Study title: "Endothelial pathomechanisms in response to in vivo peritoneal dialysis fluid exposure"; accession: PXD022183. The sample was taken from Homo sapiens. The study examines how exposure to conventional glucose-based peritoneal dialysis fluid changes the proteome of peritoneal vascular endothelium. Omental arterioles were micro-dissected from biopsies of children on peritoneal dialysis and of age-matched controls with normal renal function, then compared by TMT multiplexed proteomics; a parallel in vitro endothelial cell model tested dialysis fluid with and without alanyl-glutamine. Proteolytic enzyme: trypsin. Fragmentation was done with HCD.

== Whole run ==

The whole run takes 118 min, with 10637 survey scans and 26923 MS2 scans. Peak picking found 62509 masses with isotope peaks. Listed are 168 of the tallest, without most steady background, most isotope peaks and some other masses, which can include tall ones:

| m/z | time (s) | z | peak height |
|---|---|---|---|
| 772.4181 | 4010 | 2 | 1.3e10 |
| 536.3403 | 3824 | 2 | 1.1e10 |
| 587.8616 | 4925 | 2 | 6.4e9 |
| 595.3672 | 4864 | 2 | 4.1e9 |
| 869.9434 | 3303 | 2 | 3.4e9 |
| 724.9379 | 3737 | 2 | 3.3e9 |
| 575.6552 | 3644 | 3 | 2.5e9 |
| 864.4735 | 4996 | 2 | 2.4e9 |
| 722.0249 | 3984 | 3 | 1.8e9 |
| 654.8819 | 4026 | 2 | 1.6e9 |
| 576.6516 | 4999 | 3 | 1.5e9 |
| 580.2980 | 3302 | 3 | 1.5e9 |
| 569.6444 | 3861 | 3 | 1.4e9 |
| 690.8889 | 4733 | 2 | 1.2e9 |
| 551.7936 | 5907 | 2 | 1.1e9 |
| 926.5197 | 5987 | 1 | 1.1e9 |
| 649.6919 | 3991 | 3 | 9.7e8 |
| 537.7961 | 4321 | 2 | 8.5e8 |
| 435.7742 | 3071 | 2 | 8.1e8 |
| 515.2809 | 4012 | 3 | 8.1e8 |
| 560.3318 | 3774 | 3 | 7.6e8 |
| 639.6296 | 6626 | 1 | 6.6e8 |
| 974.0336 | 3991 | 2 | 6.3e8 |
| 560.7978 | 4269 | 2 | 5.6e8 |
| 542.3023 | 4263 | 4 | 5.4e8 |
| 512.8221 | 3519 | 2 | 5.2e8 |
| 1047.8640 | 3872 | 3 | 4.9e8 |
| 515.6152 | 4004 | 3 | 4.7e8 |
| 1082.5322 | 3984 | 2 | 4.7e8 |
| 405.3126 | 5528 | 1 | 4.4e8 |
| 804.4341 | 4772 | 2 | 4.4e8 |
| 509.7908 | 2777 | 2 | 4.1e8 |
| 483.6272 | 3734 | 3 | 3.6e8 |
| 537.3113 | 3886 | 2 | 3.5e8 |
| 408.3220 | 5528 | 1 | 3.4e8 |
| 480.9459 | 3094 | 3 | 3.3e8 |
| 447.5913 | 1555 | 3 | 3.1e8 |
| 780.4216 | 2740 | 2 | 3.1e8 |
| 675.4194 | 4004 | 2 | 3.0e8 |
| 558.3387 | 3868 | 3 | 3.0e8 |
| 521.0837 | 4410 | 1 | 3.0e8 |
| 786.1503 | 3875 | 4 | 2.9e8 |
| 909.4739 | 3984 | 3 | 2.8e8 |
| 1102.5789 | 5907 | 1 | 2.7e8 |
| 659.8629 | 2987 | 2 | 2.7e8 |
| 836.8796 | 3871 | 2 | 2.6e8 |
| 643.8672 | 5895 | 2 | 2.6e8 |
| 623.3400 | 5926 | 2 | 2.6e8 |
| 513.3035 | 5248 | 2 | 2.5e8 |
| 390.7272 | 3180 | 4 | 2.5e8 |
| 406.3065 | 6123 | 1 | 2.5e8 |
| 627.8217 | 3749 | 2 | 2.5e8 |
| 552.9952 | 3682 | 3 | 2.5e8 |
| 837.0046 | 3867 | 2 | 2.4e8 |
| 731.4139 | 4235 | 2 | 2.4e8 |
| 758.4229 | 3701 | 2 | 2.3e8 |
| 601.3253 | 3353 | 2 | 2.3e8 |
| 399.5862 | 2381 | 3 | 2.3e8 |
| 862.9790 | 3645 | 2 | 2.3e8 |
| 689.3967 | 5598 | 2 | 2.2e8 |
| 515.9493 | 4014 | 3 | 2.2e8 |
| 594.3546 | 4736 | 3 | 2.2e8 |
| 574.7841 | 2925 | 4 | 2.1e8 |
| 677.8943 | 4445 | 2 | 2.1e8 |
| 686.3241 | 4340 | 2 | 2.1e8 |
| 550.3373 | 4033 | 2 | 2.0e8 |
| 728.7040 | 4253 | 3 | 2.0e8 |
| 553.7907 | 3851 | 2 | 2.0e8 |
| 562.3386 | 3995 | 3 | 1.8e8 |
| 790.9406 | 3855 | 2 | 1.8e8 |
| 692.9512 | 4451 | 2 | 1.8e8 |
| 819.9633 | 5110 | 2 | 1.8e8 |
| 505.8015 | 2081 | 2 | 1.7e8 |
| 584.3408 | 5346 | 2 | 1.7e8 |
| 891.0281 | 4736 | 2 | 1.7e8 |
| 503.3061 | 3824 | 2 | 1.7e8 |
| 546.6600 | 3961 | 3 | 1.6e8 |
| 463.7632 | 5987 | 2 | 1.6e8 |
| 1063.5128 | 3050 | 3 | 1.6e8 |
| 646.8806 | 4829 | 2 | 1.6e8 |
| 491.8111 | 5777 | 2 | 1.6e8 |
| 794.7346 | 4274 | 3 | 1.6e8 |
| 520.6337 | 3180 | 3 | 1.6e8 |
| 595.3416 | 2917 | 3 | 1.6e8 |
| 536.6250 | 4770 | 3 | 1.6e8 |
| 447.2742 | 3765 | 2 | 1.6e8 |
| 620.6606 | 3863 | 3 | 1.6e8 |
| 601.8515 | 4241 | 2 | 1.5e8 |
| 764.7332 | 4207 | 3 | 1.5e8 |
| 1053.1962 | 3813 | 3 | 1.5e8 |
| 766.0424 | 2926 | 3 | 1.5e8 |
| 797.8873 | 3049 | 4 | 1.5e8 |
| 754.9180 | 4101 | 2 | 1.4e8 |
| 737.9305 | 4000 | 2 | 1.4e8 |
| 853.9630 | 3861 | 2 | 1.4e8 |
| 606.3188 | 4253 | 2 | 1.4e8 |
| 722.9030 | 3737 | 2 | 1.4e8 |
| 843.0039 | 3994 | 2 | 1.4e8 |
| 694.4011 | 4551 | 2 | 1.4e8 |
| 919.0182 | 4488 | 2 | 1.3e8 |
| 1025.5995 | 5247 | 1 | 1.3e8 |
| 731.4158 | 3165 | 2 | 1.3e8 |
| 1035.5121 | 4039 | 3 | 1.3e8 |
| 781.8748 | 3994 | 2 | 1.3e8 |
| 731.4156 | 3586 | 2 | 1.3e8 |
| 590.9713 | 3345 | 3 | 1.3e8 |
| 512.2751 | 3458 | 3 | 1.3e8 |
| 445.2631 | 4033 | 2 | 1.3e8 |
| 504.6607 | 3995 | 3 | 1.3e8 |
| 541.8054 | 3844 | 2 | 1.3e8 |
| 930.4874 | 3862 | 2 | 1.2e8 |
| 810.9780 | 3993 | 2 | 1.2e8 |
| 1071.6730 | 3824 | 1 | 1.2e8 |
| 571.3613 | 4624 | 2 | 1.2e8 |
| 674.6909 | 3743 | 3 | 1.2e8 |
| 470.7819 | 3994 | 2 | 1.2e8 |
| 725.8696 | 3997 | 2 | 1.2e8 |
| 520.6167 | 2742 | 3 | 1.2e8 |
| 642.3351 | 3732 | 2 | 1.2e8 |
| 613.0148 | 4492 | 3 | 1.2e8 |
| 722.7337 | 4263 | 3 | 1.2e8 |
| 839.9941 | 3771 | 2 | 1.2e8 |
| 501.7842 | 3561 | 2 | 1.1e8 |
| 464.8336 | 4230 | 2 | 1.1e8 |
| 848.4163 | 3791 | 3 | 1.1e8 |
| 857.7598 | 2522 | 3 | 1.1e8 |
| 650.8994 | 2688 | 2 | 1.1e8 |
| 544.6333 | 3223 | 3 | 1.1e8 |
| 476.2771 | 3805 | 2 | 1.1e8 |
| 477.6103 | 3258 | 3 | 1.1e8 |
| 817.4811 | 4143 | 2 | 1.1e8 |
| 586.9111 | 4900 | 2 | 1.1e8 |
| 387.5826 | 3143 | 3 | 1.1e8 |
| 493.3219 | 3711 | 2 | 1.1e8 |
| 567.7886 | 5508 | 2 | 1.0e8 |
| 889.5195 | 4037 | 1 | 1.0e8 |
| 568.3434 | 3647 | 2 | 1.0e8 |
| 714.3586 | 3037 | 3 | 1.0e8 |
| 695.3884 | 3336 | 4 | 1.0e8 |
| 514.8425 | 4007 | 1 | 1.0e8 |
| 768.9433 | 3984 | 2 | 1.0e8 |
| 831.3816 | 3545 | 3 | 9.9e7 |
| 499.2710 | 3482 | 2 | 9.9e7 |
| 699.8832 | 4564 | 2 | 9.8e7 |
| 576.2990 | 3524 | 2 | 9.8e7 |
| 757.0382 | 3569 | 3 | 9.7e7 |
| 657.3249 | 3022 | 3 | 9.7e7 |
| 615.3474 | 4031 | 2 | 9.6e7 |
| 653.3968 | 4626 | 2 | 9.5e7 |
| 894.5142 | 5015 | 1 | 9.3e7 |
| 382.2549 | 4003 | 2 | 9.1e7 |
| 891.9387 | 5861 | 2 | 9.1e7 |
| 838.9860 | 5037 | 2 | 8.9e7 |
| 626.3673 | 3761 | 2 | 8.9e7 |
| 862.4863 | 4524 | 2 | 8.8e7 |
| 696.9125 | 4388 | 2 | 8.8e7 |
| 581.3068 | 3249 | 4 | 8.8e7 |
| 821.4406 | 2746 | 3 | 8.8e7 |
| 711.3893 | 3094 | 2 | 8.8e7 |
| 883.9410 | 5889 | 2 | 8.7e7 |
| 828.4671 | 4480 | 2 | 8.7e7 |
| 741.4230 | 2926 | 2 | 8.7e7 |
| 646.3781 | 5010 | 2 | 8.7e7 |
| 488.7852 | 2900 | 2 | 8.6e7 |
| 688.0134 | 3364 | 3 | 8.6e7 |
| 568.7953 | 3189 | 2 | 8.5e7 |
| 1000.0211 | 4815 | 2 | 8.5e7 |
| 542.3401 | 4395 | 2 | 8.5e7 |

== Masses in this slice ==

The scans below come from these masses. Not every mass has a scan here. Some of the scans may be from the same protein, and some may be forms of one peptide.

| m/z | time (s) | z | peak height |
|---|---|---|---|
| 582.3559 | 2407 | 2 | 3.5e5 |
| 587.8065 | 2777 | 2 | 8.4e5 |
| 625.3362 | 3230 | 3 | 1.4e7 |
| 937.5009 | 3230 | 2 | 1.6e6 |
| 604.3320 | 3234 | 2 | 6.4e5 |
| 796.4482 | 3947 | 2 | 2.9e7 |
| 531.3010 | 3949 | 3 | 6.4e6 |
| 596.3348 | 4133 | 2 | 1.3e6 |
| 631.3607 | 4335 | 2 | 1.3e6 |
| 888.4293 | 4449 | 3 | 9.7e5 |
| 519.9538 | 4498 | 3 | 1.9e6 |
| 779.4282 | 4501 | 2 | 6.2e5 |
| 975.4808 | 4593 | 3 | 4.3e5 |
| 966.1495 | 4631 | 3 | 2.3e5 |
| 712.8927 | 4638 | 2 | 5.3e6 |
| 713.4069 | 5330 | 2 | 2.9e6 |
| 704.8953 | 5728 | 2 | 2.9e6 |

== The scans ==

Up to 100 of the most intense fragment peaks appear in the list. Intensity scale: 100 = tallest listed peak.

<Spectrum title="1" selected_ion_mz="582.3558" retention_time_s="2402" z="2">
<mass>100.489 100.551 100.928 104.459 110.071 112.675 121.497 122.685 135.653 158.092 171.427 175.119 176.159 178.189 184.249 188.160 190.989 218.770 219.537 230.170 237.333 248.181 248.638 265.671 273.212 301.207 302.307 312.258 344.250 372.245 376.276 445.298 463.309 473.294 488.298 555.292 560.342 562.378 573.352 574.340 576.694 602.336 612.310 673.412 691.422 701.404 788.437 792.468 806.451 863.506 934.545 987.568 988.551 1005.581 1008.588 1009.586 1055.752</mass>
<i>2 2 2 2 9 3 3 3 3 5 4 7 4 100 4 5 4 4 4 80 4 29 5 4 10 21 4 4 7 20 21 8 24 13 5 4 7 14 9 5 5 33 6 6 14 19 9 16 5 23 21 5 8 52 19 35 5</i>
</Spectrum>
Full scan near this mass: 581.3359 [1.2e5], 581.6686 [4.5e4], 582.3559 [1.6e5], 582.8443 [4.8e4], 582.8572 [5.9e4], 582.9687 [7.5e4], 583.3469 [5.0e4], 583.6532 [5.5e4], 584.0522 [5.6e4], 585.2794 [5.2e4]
First choice: [+229.1629]-AATEVSK[+229.1629]
Estimated probability: 0.99
Fragment matches:
230.170  intact tag
602.336  b4
463.309  y2
863.506  y6
301.207  b1
376.276  y1
372.245  b2
701.404  b5
792.468  y5
562.378  y3
691.422  y4
473.294  b3
273.212  a1
573.352  precursor-H2O^2+
788.437  b6
445.298  a3
344.250  a2
673.412  y4-H2O
574.340  a4

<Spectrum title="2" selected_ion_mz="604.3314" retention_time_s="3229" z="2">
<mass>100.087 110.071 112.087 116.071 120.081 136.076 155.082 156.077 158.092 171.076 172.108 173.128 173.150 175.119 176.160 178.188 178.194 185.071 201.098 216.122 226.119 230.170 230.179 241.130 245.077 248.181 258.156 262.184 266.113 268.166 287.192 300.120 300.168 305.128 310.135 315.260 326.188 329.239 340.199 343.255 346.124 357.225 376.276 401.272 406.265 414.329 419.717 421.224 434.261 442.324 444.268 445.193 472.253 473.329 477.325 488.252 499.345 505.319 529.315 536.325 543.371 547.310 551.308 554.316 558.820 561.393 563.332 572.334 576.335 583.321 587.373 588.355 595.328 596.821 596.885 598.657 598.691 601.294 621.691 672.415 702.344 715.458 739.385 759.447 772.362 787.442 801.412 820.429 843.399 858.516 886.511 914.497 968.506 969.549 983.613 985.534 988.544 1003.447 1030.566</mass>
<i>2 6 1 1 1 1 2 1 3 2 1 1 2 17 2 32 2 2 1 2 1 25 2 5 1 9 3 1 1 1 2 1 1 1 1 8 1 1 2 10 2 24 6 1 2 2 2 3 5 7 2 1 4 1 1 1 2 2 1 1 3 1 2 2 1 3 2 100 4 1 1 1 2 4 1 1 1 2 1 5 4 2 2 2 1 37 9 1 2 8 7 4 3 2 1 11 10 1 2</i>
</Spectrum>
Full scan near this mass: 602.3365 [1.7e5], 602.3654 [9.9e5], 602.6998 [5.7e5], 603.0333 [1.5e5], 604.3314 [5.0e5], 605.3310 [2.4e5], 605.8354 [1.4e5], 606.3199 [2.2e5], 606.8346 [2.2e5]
First choice: [+229.1629]-LVTEDVM[+15.9949]R
Estimated probability: 0.99
Fragment matches:
572.334  precursor-CH4SO^2+
787.442  b5
230.170  intact tag
357.225  y3-CH4SO
175.119  y1
343.255  b1
801.412  y7-CH4SO
858.516  a6
315.260  a1
442.324  b2
886.511  b6
672.415  b4
702.344  y6-CH4SO
472.253  y4-CH4SO
158.092  y1-NH3
421.224  y3
258.156  y2-CH4SO
543.371  b3
346.124  int(TED)
595.328  precursor-H2O^2+
969.549  b7-CH4SO
414.329  a2
759.447  a5
601.294  y5-CH4SO
112.087  R-NH3 immonium
305.128  y2-NH3
445.193  int(VTED)

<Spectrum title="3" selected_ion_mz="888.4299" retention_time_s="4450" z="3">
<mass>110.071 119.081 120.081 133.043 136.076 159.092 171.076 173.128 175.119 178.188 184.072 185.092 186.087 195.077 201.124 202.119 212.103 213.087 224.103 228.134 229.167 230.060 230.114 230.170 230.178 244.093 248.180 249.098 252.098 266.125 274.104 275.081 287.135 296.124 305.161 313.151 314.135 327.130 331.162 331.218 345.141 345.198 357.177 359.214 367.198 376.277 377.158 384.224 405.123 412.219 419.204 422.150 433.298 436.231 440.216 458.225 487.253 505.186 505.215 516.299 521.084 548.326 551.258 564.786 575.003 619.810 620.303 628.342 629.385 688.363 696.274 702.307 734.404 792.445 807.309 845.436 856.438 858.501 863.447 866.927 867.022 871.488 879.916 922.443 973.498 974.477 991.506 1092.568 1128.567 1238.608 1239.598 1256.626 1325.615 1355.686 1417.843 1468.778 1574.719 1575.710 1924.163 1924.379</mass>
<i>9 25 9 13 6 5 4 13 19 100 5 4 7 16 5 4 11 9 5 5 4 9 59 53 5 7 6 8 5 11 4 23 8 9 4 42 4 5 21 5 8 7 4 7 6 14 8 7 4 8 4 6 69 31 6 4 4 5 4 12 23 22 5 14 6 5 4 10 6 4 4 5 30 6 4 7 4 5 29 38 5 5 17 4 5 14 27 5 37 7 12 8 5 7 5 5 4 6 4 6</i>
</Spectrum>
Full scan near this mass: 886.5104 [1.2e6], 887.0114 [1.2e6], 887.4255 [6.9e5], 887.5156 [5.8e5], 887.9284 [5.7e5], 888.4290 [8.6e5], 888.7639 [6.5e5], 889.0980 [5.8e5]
First choice: TQTVC[+57.0215]NFTDGALVQHQEWDGK[+229.1629]
Estimated probability: 0.99
Fragment matches:
433.298  y2
230.114  b2
230.170  intact tag
313.151  b3-H2O
1128.567  y7
734.404  y4
863.447  y5
991.506  y6
275.081  int(C[+57.0215]N)
548.326  y3
331.162  b3
974.477  y6-NH3
564.786  y7^2+
376.277  y1
133.043  C(cam) immonium
173.128  int(TV-CO)
1239.598  y8-NH3
266.125  int(QH)
212.103  b2-H2O
110.071  H immonium
120.081  F immonium
213.087  b2-NH3
345.141  int(TDGA)
1256.626  y8
412.219  b4-H2O
1238.608  y8-H2O
845.436  y5-H2O
244.093  int(DGA)
1355.686  y9
422.150  int(C[+57.0215]NF)
619.810  y8-H2O^2+
1468.778  y10
201.124  int(TV)
159.092  W immonium
228.134  int(VQ)
973.498  y6-H2O
274.104  int(TDG)
314.135  b3-NH3
856.438  y13^2+
202.119  a2
620.303  y8-NH3^2+
357.177  int(DGAL)
487.253  y6-H2O^2+

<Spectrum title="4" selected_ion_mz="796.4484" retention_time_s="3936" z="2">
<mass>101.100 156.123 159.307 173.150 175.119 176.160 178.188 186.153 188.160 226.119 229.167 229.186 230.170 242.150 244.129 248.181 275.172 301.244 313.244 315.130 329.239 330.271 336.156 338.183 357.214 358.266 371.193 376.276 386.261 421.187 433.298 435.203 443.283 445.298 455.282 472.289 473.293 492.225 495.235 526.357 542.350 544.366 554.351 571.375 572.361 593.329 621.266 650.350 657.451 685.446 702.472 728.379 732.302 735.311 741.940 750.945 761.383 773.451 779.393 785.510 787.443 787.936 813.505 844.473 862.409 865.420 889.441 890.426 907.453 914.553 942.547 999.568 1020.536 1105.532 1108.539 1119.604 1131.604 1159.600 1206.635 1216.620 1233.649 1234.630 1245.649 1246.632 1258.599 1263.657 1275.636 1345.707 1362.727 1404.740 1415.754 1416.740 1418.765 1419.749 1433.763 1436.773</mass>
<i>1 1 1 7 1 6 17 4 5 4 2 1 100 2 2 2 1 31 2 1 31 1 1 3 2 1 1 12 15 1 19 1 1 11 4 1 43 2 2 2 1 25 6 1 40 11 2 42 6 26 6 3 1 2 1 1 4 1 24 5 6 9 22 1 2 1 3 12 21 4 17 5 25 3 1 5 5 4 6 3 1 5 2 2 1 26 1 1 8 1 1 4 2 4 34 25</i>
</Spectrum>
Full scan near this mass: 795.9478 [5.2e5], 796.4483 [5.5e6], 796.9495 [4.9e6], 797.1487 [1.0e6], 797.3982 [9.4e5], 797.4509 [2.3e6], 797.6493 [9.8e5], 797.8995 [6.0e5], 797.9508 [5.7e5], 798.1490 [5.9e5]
First choice: [+229.1629]-VGSVLQEGC[+57.0215]GK[+229.1629]
Estimated probability: 0.99
Fragment matches:
230.170  intact tag
473.293  b3
650.350  y4
572.361  b4
301.244  a1
329.239  b1
685.446  b5
1263.657  y10
1020.536  y7
544.366  a4
779.393  y5
813.505  b6
907.453  y6
433.298  y2
942.547  b7
386.261  b2
376.276  y1
890.426  y6-NH3
593.329  y3
445.298  a3
787.936  precursor-NH3^2+
787.443  precursor-H2O^2+
1206.635  y9
554.351  b4-H2O
657.451  a5
999.568  b8
1119.604  y8
1131.604  a9
785.510  a6
914.553  a7
1159.600  b9
761.383  y5-H2O
455.282  b3-H2O
226.119  int(GSV-H2O)
889.441  y6-H2O
1216.620  b10
1245.649  y10-H2O
242.150  int(LQ)
357.214  int(GSVL)
244.129  int(GSV)
1246.632  y10-NH3
315.130  int(QEG)
358.266  a2
371.193  int(LQE)

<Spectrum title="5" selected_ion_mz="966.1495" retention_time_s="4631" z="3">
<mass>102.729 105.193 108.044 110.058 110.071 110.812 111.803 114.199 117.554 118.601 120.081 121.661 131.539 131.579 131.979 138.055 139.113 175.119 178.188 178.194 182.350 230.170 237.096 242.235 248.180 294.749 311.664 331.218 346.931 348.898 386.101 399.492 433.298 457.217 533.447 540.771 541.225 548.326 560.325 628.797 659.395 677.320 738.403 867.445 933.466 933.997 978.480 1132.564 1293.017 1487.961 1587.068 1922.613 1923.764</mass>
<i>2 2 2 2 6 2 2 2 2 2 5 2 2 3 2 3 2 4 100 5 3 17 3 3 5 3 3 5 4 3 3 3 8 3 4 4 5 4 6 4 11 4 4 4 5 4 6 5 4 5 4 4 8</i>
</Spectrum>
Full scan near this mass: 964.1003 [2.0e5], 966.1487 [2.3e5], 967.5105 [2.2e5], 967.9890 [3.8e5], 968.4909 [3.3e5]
First choice: [+229.1629]-TQTVC[+57.0215]NFTDGALVQHQEW[+3.9949]DGK[+229.1629]
Estimated probability: 0.40
Other possibilities: other (prob. 0.60)
Fragment matches:
230.170  intact tag
659.395  b4
433.298  y2
110.071  H immonium
560.325  b3
978.480  y6-NH3
1132.564  y7
120.081  F immonium
933.466  b6
331.218  b1
738.403  y4
548.326  y3
867.445  y5

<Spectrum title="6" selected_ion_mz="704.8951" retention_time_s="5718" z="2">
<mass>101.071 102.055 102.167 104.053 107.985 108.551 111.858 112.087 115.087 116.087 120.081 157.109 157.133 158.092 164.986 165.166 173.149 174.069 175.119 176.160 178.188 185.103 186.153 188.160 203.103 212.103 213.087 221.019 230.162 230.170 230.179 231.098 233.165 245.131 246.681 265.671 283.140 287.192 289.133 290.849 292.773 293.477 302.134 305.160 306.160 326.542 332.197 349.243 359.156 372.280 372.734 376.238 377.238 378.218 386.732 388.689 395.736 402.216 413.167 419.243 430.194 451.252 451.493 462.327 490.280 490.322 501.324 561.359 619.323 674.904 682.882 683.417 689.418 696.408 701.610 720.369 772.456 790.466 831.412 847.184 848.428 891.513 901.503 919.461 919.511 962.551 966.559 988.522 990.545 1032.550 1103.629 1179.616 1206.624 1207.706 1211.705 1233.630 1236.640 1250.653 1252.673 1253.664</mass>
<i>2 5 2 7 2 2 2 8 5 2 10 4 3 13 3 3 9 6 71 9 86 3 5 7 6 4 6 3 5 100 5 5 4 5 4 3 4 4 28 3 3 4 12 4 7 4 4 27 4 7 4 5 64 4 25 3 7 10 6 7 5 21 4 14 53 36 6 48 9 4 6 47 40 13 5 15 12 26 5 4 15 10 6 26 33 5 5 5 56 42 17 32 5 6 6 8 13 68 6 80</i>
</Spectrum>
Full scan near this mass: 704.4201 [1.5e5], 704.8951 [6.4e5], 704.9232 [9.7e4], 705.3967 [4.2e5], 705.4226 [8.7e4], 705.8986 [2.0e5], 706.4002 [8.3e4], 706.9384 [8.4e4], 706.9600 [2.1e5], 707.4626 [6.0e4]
First choice: [+229.1629]-FLAQTEALMR
Estimated probability: 0.99
Fragment matches:
230.170  intact tag
175.119  y1
377.238  b1
990.545  b7
490.280  y4
561.359  b3
1032.550  y9
689.418  b4
490.322  b2
919.511  b6
289.133  y2-NH3
349.243  a1
919.461  y8
790.466  b5
1103.629  b8
720.369  y6
848.428  y7
462.327  a2
158.092  y1-NH3
302.134  int(TEA)
772.456  b5-H2O
120.081  F immonium
402.216  y3-NH3
891.513  a6
619.323  y5
112.087  R-NH3 immonium
306.160  y2
419.243  y3
104.053  M immonium
203.103  int(TE-CO)
901.503  b6-H2O
213.087  int(TE-H2O)
102.055  E immonium
245.131  int(LM)
430.194  int(AQTE)
962.551  a7
231.098  int(TE)
157.109  y1-H2O
359.156  int(QTE)
101.071  Q immonium

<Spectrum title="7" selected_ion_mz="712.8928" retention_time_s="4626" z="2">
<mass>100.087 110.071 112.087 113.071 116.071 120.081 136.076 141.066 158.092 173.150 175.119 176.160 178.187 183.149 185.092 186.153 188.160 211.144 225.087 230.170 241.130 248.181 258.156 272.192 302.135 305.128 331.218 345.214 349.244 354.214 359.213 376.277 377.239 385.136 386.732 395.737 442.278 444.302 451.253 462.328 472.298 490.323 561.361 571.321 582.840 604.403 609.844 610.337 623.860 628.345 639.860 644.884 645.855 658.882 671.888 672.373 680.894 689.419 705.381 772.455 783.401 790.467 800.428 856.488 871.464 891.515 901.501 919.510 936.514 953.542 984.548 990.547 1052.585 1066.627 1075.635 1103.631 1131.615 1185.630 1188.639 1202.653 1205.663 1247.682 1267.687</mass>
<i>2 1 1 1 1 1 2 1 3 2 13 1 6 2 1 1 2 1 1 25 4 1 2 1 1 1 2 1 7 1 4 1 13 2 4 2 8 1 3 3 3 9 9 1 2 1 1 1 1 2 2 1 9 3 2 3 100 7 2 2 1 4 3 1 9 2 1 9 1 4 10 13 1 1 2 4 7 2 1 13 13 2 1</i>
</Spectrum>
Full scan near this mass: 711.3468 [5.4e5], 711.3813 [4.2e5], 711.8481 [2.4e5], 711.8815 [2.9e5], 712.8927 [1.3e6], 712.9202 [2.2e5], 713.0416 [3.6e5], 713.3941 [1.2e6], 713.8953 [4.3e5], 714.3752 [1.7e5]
Relative to scan 6, this peptide measures about 16.00 Da heavier. Recurring here: scan 6's b2, b3, b4, b5, b6, b7, b8 and y1.
First choice: [+229.1629]-FLAQTEALM[+15.9949]R
Estimated probability: 0.99
Fragment matches:
680.894  precursor-CH4SO^2+
230.170  intact tag
990.547  b7
377.239  b1
175.119  y1
984.548  y9-CH4SO
919.510  b6
490.323  b2
561.361  b3
871.464  y8-CH4SO
442.278  y4-CH4SO
349.244  a1
689.419  b4
790.467  b5
1103.631  b8
800.428  y7-CH4SO
672.373  y6-CH4SO
462.328  a2
158.092  y1-NH3
891.515  a6
258.156  y2-CH4SO
1075.635  a8
772.455  b5-H2O
112.087  R-NH3 immonium
302.135  int(TEA)
305.128  y2-NH3
120.081  F immonium
901.501  b6-H2O
571.321  y5-CH4SO

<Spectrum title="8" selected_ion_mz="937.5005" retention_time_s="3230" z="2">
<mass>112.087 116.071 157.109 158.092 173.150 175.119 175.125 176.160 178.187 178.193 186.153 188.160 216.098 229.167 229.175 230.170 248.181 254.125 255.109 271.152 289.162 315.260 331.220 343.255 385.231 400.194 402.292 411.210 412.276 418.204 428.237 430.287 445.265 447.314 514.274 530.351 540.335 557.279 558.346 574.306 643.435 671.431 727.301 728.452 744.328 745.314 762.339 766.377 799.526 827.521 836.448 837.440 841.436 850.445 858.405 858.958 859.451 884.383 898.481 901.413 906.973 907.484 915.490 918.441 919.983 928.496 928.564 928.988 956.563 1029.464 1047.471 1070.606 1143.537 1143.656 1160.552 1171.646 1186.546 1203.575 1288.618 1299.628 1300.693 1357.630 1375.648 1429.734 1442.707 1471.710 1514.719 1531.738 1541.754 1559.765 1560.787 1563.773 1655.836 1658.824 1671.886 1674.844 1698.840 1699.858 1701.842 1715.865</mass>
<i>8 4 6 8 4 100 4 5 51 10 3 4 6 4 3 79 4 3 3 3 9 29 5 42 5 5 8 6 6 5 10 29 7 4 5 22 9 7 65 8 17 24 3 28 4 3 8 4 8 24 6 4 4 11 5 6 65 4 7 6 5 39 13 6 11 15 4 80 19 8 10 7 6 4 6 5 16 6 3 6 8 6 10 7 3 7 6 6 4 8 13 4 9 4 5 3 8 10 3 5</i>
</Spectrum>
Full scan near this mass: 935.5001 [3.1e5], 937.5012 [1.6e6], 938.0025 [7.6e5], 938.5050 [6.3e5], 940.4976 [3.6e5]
First choice: [+229.1629]-LSQIGVENTEENRR
Estimated probability: 0.99
Fragment matches:
175.119  y1
928.988  precursor-NH3^2+
230.170  intact tag
558.346  b3
343.255  b1
315.260  a1
430.287  b2
728.452  b5
671.431  b4
827.521  b6
530.351  a3
956.563  b7
643.435  a4
1186.546  y10-NH3
928.496  precursor-H2O^2+
850.445  b13^2+
428.237  y3-NH3
540.335  b3-H2O
158.092  y1-NH3
1300.693  b10
112.087  R-NH3 immonium
574.306  y4
799.526  a6
1029.464  y8-H2O
402.292  a2
1429.734  b11
445.265  y3
557.279  y4-NH3
1070.606  b8
1299.628  y11-NH3
918.441  y7
157.109  y1-H2O
1514.719  y13-NH3
216.098  int(SQ)
1531.738  y13
901.413  y7-NH3
412.276  b2-H2O
1203.575  y10
400.194  int(ENR)
1171.646  b9
331.220  y2
841.436  b13-H2O^2+
766.377  y13^2+
928.564  a7
1143.656  a9
271.152  int(NR)

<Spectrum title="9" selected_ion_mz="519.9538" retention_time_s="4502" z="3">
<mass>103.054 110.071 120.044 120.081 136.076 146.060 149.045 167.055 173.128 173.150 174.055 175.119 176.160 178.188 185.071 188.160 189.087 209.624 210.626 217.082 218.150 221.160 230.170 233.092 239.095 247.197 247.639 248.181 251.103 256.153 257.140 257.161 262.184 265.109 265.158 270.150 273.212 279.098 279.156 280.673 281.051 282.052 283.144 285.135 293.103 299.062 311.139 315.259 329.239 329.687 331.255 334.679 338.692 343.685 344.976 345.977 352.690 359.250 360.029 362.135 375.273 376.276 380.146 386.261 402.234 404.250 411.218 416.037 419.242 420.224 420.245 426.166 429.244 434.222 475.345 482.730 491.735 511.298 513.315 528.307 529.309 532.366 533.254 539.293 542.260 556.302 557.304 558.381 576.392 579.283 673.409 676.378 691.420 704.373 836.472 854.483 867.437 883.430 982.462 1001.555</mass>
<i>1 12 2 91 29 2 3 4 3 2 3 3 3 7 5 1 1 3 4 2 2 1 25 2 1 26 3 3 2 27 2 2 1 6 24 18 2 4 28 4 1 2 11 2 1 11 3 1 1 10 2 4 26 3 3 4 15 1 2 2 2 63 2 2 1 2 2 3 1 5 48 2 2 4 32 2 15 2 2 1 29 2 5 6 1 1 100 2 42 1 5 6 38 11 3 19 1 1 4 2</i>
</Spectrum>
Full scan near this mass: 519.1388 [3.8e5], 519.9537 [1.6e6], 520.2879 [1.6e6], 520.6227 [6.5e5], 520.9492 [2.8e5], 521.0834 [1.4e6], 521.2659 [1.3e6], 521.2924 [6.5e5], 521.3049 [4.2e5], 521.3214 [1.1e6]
First choice: [+229.1629]-W[+3.9949]HFYDTVK[+229.1629]
Estimated probability: 0.90
Fragment matches:
557.304  b2
120.081  F immonium
376.276  y1
420.245  b1
576.392  y3
691.420  y4
475.345  y2
529.309  a2
136.076  Y immonium
279.156  b2^2+
230.170  intact tag
854.483  y5
270.150  b2-H2O^2+
491.735  b5^2+
352.690  b3^2+
110.071  H immonium
283.144  int(FY-CO)
704.373  b3
676.378  a3
539.293  b2-H2O
673.409  y4-H2O
533.254  b6-H2O^2+
279.098  int(YD)
434.222  b4^2+
982.462  b5
311.139  int(FY)
836.472  y5-H2O
343.685  b3-H2O^2+
558.381  y3-H2O
362.135  int(YDT-H2O)
426.166  int(FYD)
257.140  int(HF-CO)
482.730  b5-H2O^2+
285.135  int(HF)
217.082  int(DT)
251.103  int(YD-CO)
380.146  int(YDT)
1001.555  y6
359.250  y1-NH3
542.260  b6^2+
867.437  b4
189.087  int(DT-CO)

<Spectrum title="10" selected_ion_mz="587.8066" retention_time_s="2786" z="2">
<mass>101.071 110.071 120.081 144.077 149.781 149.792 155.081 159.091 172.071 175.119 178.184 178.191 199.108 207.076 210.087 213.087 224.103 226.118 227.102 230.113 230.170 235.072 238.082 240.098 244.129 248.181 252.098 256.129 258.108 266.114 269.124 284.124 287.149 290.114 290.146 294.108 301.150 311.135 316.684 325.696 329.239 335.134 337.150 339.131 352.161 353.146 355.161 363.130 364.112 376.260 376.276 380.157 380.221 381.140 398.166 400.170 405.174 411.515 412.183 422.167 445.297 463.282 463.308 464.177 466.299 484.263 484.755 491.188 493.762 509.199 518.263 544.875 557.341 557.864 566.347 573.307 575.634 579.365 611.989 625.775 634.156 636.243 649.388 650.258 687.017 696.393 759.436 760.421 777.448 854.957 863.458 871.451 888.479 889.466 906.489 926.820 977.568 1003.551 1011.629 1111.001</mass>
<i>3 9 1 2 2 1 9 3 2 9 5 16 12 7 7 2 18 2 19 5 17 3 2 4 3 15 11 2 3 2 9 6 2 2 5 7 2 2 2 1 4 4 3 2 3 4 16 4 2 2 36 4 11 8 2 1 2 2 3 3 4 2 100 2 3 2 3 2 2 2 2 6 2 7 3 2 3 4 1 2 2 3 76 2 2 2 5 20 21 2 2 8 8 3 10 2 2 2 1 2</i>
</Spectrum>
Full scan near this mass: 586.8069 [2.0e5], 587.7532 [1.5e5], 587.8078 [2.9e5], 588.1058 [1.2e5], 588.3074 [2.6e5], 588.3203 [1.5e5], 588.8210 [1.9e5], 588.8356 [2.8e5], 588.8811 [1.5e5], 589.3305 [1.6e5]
First choice: NGPEQWSK[+229.1629]
Estimated probability: 0.99
Fragment matches:
463.308  y2
649.388  y3
376.276  y1
777.448  y4
760.421  y4-NH3
227.102  int(PE)
230.170  intact tag
355.161  int(PEQ)
199.108  int(PE-CO)
252.098  b3-NH3
380.221  y4-H2O^2+
906.489  y5
155.081  int(GP)
269.124  b3
888.479  y5-H2O
381.140  b4-NH3
284.124  int(GPE)
230.113  int(EQ-CO)
759.436  y4-H2O
380.157  b4-H2O
445.297  y2-H2O
240.098  int(EQ-H2O)
412.183  int(GPEQ)
159.091  W immonium
337.150  int(PEQ-H2O)
889.466  y5-NH3
258.108  int(EQ)
101.071  Q immonium
172.071  b2
509.199  b5-NH3
1003.551  y6
266.114  int(GPE-H2O)
144.077  a2
493.762  y6-NH3^2+
398.166  b4

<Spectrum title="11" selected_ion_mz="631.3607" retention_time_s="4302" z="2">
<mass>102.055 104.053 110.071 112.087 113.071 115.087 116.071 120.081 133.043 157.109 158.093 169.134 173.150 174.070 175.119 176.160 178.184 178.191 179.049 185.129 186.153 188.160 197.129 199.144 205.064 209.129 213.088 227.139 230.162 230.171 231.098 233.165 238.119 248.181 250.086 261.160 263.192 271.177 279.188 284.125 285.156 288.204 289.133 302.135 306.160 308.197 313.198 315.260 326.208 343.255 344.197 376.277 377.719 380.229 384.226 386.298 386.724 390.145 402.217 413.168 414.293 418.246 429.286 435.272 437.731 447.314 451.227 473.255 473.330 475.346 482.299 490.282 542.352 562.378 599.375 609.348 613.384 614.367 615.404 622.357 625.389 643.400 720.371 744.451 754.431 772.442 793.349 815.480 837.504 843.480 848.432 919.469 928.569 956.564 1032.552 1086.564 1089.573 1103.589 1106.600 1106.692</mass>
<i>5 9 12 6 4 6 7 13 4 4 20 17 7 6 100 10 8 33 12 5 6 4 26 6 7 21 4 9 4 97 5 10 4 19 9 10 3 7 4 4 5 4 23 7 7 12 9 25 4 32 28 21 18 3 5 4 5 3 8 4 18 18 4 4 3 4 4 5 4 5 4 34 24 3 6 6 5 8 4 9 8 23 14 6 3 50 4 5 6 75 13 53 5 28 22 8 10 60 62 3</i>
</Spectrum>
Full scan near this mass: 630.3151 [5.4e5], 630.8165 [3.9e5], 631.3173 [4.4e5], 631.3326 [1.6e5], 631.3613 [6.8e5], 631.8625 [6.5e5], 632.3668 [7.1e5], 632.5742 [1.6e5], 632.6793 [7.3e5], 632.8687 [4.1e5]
Compared with scan 6, the neutral mass is about 147.07 Da lighter. Shared peaks include scan 6's y1, y2, y4, y6, y7 and y8. Shifted by that mass: that scan's b2 to 343.255 (b1 here), b3 to 414.293 (b2 here), b4 to 542.352 (b3 here), b5 to 643.400 (b4 here), b6 to 772.442 (b5 here).
First choice: [+229.1629]-LAQTEALMR
Estimated probability: 0.99
Fragment matches:
175.119  y1
230.171  intact tag
843.480  b6
919.469  y8
772.442  b5
490.282  y4
343.255  b1
956.564  b7
315.260  a1
542.352  b3
289.133  y2-NH3
643.400  b4
158.093  y1-NH3
414.293  b2
720.371  y6
848.432  y7
622.357  precursor-H2O^2+
104.053  M immonium
625.389  b4-H2O
402.217  y3-NH3
306.160  y2
302.135  int(TEA)
744.451  a5
112.087  R-NH3 immonium
102.055  E immonium
928.569  a7
185.129  int(AL)
473.255  y4-NH3
815.480  a6
231.098  int(TE)
213.088  int(TE-H2O)
615.404  a4
157.109  y1-H2O
284.125  int(TEA-H2O)
386.298  a2
754.431  b5-H2O

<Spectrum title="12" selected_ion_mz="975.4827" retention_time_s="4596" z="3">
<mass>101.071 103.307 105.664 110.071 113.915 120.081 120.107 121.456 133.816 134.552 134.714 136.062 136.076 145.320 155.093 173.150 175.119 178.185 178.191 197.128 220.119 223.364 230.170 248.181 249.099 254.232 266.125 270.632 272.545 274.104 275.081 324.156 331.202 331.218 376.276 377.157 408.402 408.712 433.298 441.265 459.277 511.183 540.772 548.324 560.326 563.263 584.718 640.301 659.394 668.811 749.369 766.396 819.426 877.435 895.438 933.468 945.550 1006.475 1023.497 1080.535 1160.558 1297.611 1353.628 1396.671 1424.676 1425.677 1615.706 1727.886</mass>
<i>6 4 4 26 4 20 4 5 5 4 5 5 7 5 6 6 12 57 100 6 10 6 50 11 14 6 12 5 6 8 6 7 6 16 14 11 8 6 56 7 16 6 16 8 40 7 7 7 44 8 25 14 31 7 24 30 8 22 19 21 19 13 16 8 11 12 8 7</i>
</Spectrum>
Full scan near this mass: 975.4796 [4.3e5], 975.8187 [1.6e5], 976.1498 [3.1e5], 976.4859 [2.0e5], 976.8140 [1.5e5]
Relative to scan 3, this peptide measures about 261.16 Da heavier. Shared peaks include scan 3's y1, y2 and y3.
First choice: [+229.1629]-TQTVC[+57.0215]NFTDGALVQHQEW[+31.9898]DGK[+229.1629]
Estimated probability: 0.90
Fragment matches:
433.298  y2
230.170  intact tag
659.394  b4
560.326  b3
819.426  b5
933.468  b6
110.071  H immonium
749.369  y4-NH3
895.438  y5
1006.475  y6-NH3
1080.535  b7
120.081  F immonium
1160.558  y7
1023.497  y6
459.277  b2
1353.628  b10
331.218  b1
766.396  y4
376.276  y1
1297.611  y20^2+
266.125  int(QH)
1425.677  b11 M+1
1424.676  b11
548.324  y3
274.104  int(TDG)
1396.671  a11
877.435  y5-H2O
441.265  b2-H2O
101.071  Q immonium
275.081  int(C[+57.0215]N)

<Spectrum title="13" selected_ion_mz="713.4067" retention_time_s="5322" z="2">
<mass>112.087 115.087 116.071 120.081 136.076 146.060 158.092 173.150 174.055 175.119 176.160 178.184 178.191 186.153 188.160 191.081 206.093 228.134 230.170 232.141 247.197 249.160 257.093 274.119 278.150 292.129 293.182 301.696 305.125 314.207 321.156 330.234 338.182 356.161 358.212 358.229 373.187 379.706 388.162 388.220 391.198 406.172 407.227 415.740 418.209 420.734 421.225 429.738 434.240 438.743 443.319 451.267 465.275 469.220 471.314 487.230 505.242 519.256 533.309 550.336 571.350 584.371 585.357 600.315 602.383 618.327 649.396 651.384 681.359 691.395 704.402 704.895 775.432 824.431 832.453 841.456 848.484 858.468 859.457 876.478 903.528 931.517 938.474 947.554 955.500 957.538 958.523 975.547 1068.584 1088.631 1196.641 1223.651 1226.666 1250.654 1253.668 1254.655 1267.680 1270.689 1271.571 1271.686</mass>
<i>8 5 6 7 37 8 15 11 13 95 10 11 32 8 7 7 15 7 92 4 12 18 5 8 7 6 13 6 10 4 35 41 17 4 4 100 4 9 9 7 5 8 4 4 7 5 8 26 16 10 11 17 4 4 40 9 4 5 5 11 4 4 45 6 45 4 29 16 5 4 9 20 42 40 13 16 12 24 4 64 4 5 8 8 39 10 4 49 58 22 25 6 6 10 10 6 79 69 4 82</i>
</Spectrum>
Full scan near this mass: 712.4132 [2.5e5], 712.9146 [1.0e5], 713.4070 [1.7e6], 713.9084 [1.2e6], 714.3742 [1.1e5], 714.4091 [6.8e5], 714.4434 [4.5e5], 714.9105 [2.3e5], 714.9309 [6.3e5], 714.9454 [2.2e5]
First choice: [+229.1629]-QINW[+3.9949]TVLYR
Estimated probability: 0.90
Fragment matches:
358.229  b1
175.119  y1
230.170  intact tag
876.478  b5
1068.584  y8
975.547  b6
585.357  b3
775.432  b4
330.234  a1
824.431  y6-NH3
471.314  b2
955.500  y7
136.076  Y immonium
321.156  y2-NH3
858.468  b5-H2O
1088.631  b7
704.895  precursor-NH3^2+
451.267  y3
338.182  y2
841.456  y6
651.384  y5
434.240  y3-NH3
158.092  y1-NH3
848.484  a5
550.336  y4
443.319  a2
305.125  int(NW[+3.9949])
957.538  b6-H2O
388.162  int(NW[+3.9949]T-H2O)
704.402  precursor-H2O^2+
406.172  int(NW[+3.9949]T)
274.119  int(W[+3.9949]T-H2O)
112.087  R-NH3 immonium
938.474  y7-NH3
947.554  a6
228.134  int(IN)
418.209  int(INW[+3.9949])
292.129  int(W[+3.9949]T)
533.309  y4-NH3
391.198  int(W[+3.9949]TV)
519.256  int(INW[+3.9949]T)
859.457  b5-NH3
314.207  int(TVL)
958.523  b6-NH3
505.242  int(NW[+3.9949]TV)
373.187  int(W[+3.9949]TV-H2O)

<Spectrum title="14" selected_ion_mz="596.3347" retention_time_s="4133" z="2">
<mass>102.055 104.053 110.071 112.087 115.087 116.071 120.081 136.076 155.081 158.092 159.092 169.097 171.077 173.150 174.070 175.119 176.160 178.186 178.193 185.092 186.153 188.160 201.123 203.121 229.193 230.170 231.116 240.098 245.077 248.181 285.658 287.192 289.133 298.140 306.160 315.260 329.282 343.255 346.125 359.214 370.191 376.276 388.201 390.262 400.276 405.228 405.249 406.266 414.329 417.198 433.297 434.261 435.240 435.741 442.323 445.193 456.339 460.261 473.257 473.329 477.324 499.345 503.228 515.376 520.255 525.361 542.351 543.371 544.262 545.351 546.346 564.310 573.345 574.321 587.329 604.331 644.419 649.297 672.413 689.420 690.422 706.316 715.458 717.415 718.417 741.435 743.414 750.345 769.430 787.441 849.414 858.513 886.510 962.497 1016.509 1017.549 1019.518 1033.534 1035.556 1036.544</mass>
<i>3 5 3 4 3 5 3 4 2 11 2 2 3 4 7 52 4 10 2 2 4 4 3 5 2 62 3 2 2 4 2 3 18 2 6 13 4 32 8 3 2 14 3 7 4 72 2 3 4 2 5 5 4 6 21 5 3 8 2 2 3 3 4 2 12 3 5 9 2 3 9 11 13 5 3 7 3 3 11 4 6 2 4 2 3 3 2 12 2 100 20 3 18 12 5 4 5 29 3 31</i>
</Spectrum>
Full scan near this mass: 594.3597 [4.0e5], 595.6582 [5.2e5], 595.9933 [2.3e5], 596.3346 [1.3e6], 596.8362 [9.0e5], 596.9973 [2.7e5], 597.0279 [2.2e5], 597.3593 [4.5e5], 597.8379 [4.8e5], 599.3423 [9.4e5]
Against scan 2, this peptide measures about 15.99 Da lighter. Recurring here: that scan's b1, b2, b3, b4, b5, b6 and y1. Moved by the same mass: scan 2's y3 to 405.228.
First choice: [+229.1629]-LVTEDVMR
Estimated probability: 0.99
Fragment matches:
787.441  b5
405.228  y3
230.170  intact tag
175.119  y1
343.255  b1
442.323  b2
849.414  y7
886.510  b6
289.133  y2-NH3
315.260  a1
750.345  y6
520.255  y4
158.092  y1-NH3
672.413  b4
543.371  b3
346.125  int(TED)
306.160  y2
104.053  M immonium
445.193  int(VTED)
203.121  int(VM-CO)
503.228  y4-NH3
112.087  R-NH3 immonium
414.329  a2
1017.549  b7
644.419  a4
587.329  precursor-H2O^2+
388.201  y3-NH3
231.116  int(VM)
102.055  E immonium
201.123  int(VT)
858.513  a6
525.361  b3-H2O
649.297  y5
245.077  int(ED)
769.430  b5-H2O
515.376  a3

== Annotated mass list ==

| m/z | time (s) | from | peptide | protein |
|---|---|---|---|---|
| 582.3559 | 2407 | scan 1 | [+229.1629]-AATEVSK[+229.1629] | AKAP12 |
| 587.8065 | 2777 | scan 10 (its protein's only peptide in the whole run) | NGPEQWSK[+229.1629] | CA1 (rests on one peptide) |
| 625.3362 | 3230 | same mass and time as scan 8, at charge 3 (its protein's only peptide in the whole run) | [+229.1629]-LSQIGVENTEENRR | ALDOC (rests on one peptide) |
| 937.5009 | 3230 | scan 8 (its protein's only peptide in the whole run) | [+229.1629]-LSQIGVENTEENRR | ALDOC (rests on one peptide) |
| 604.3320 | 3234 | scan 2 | [+229.1629]-LVTEDVM[+15.9949]R | GPI |
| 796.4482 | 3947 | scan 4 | [+229.1629]-VGSVLQEGC[+57.0215]GK[+229.1629] | SDHA |
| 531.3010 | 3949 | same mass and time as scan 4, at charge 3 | [+229.1629]-VGSVLQEGC[+57.0215]GK[+229.1629] | SDHA |
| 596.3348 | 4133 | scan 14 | [+229.1629]-LVTEDVMR | GPI |
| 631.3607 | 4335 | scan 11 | [+229.1629]-LAQTEALMR | GPI |
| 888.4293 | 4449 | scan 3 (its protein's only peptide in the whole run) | TQTVC[+57.0215]NFTDGALVQHQEWDGK[+229.1629] | FABP5 (or a close relative) (rests on one peptide) |
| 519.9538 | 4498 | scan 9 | [+229.1629]-W[+3.9949]HFYDTVK[+229.1629] | SDHA |
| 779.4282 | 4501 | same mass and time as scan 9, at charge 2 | [+229.1629]-W[+3.9949]HFYDTVK[+229.1629] | SDHA |
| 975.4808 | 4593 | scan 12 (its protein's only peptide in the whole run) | [+229.1629]-TQTVC[+57.0215]NFTDGALVQHQEW[+31.9898]DGK[+229.1629] | FABP5 (or a close relative) (rests on one peptide) |
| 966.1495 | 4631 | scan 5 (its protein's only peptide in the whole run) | [+229.1629]-TQTVC[+57.0215]NFTDGALVQHQEW[+3.9949]DGK[+229.1629] (only a guess) | FABP5 (or a close relative), if the peptide is right (rests on one peptide) |
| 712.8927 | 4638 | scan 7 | [+229.1629]-FLAQTEALM[+15.9949]R | GPI |
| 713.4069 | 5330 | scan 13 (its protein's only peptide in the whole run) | [+229.1629]-QINW[+3.9949]TVLYR | RPL24 (rests on one peptide) |
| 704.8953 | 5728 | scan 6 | [+229.1629]-FLAQTEALMR | GPI |

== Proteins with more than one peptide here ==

- Scans 2, 6, 7, 11 and 14: 3 peptides of Glucose-6-phosphate isomerase (GPI, P06744). These scans cover residues 59-66 and 429-438 of its 558 residues.
- Scans 4 and 9: 2 peptides of Succinate dehydrogenase [ubiquinone] flavoprotein subunit, mitochondrial (SDHA, P31040). These scans cover residues 121-128 and 528-538 of its 664 residues.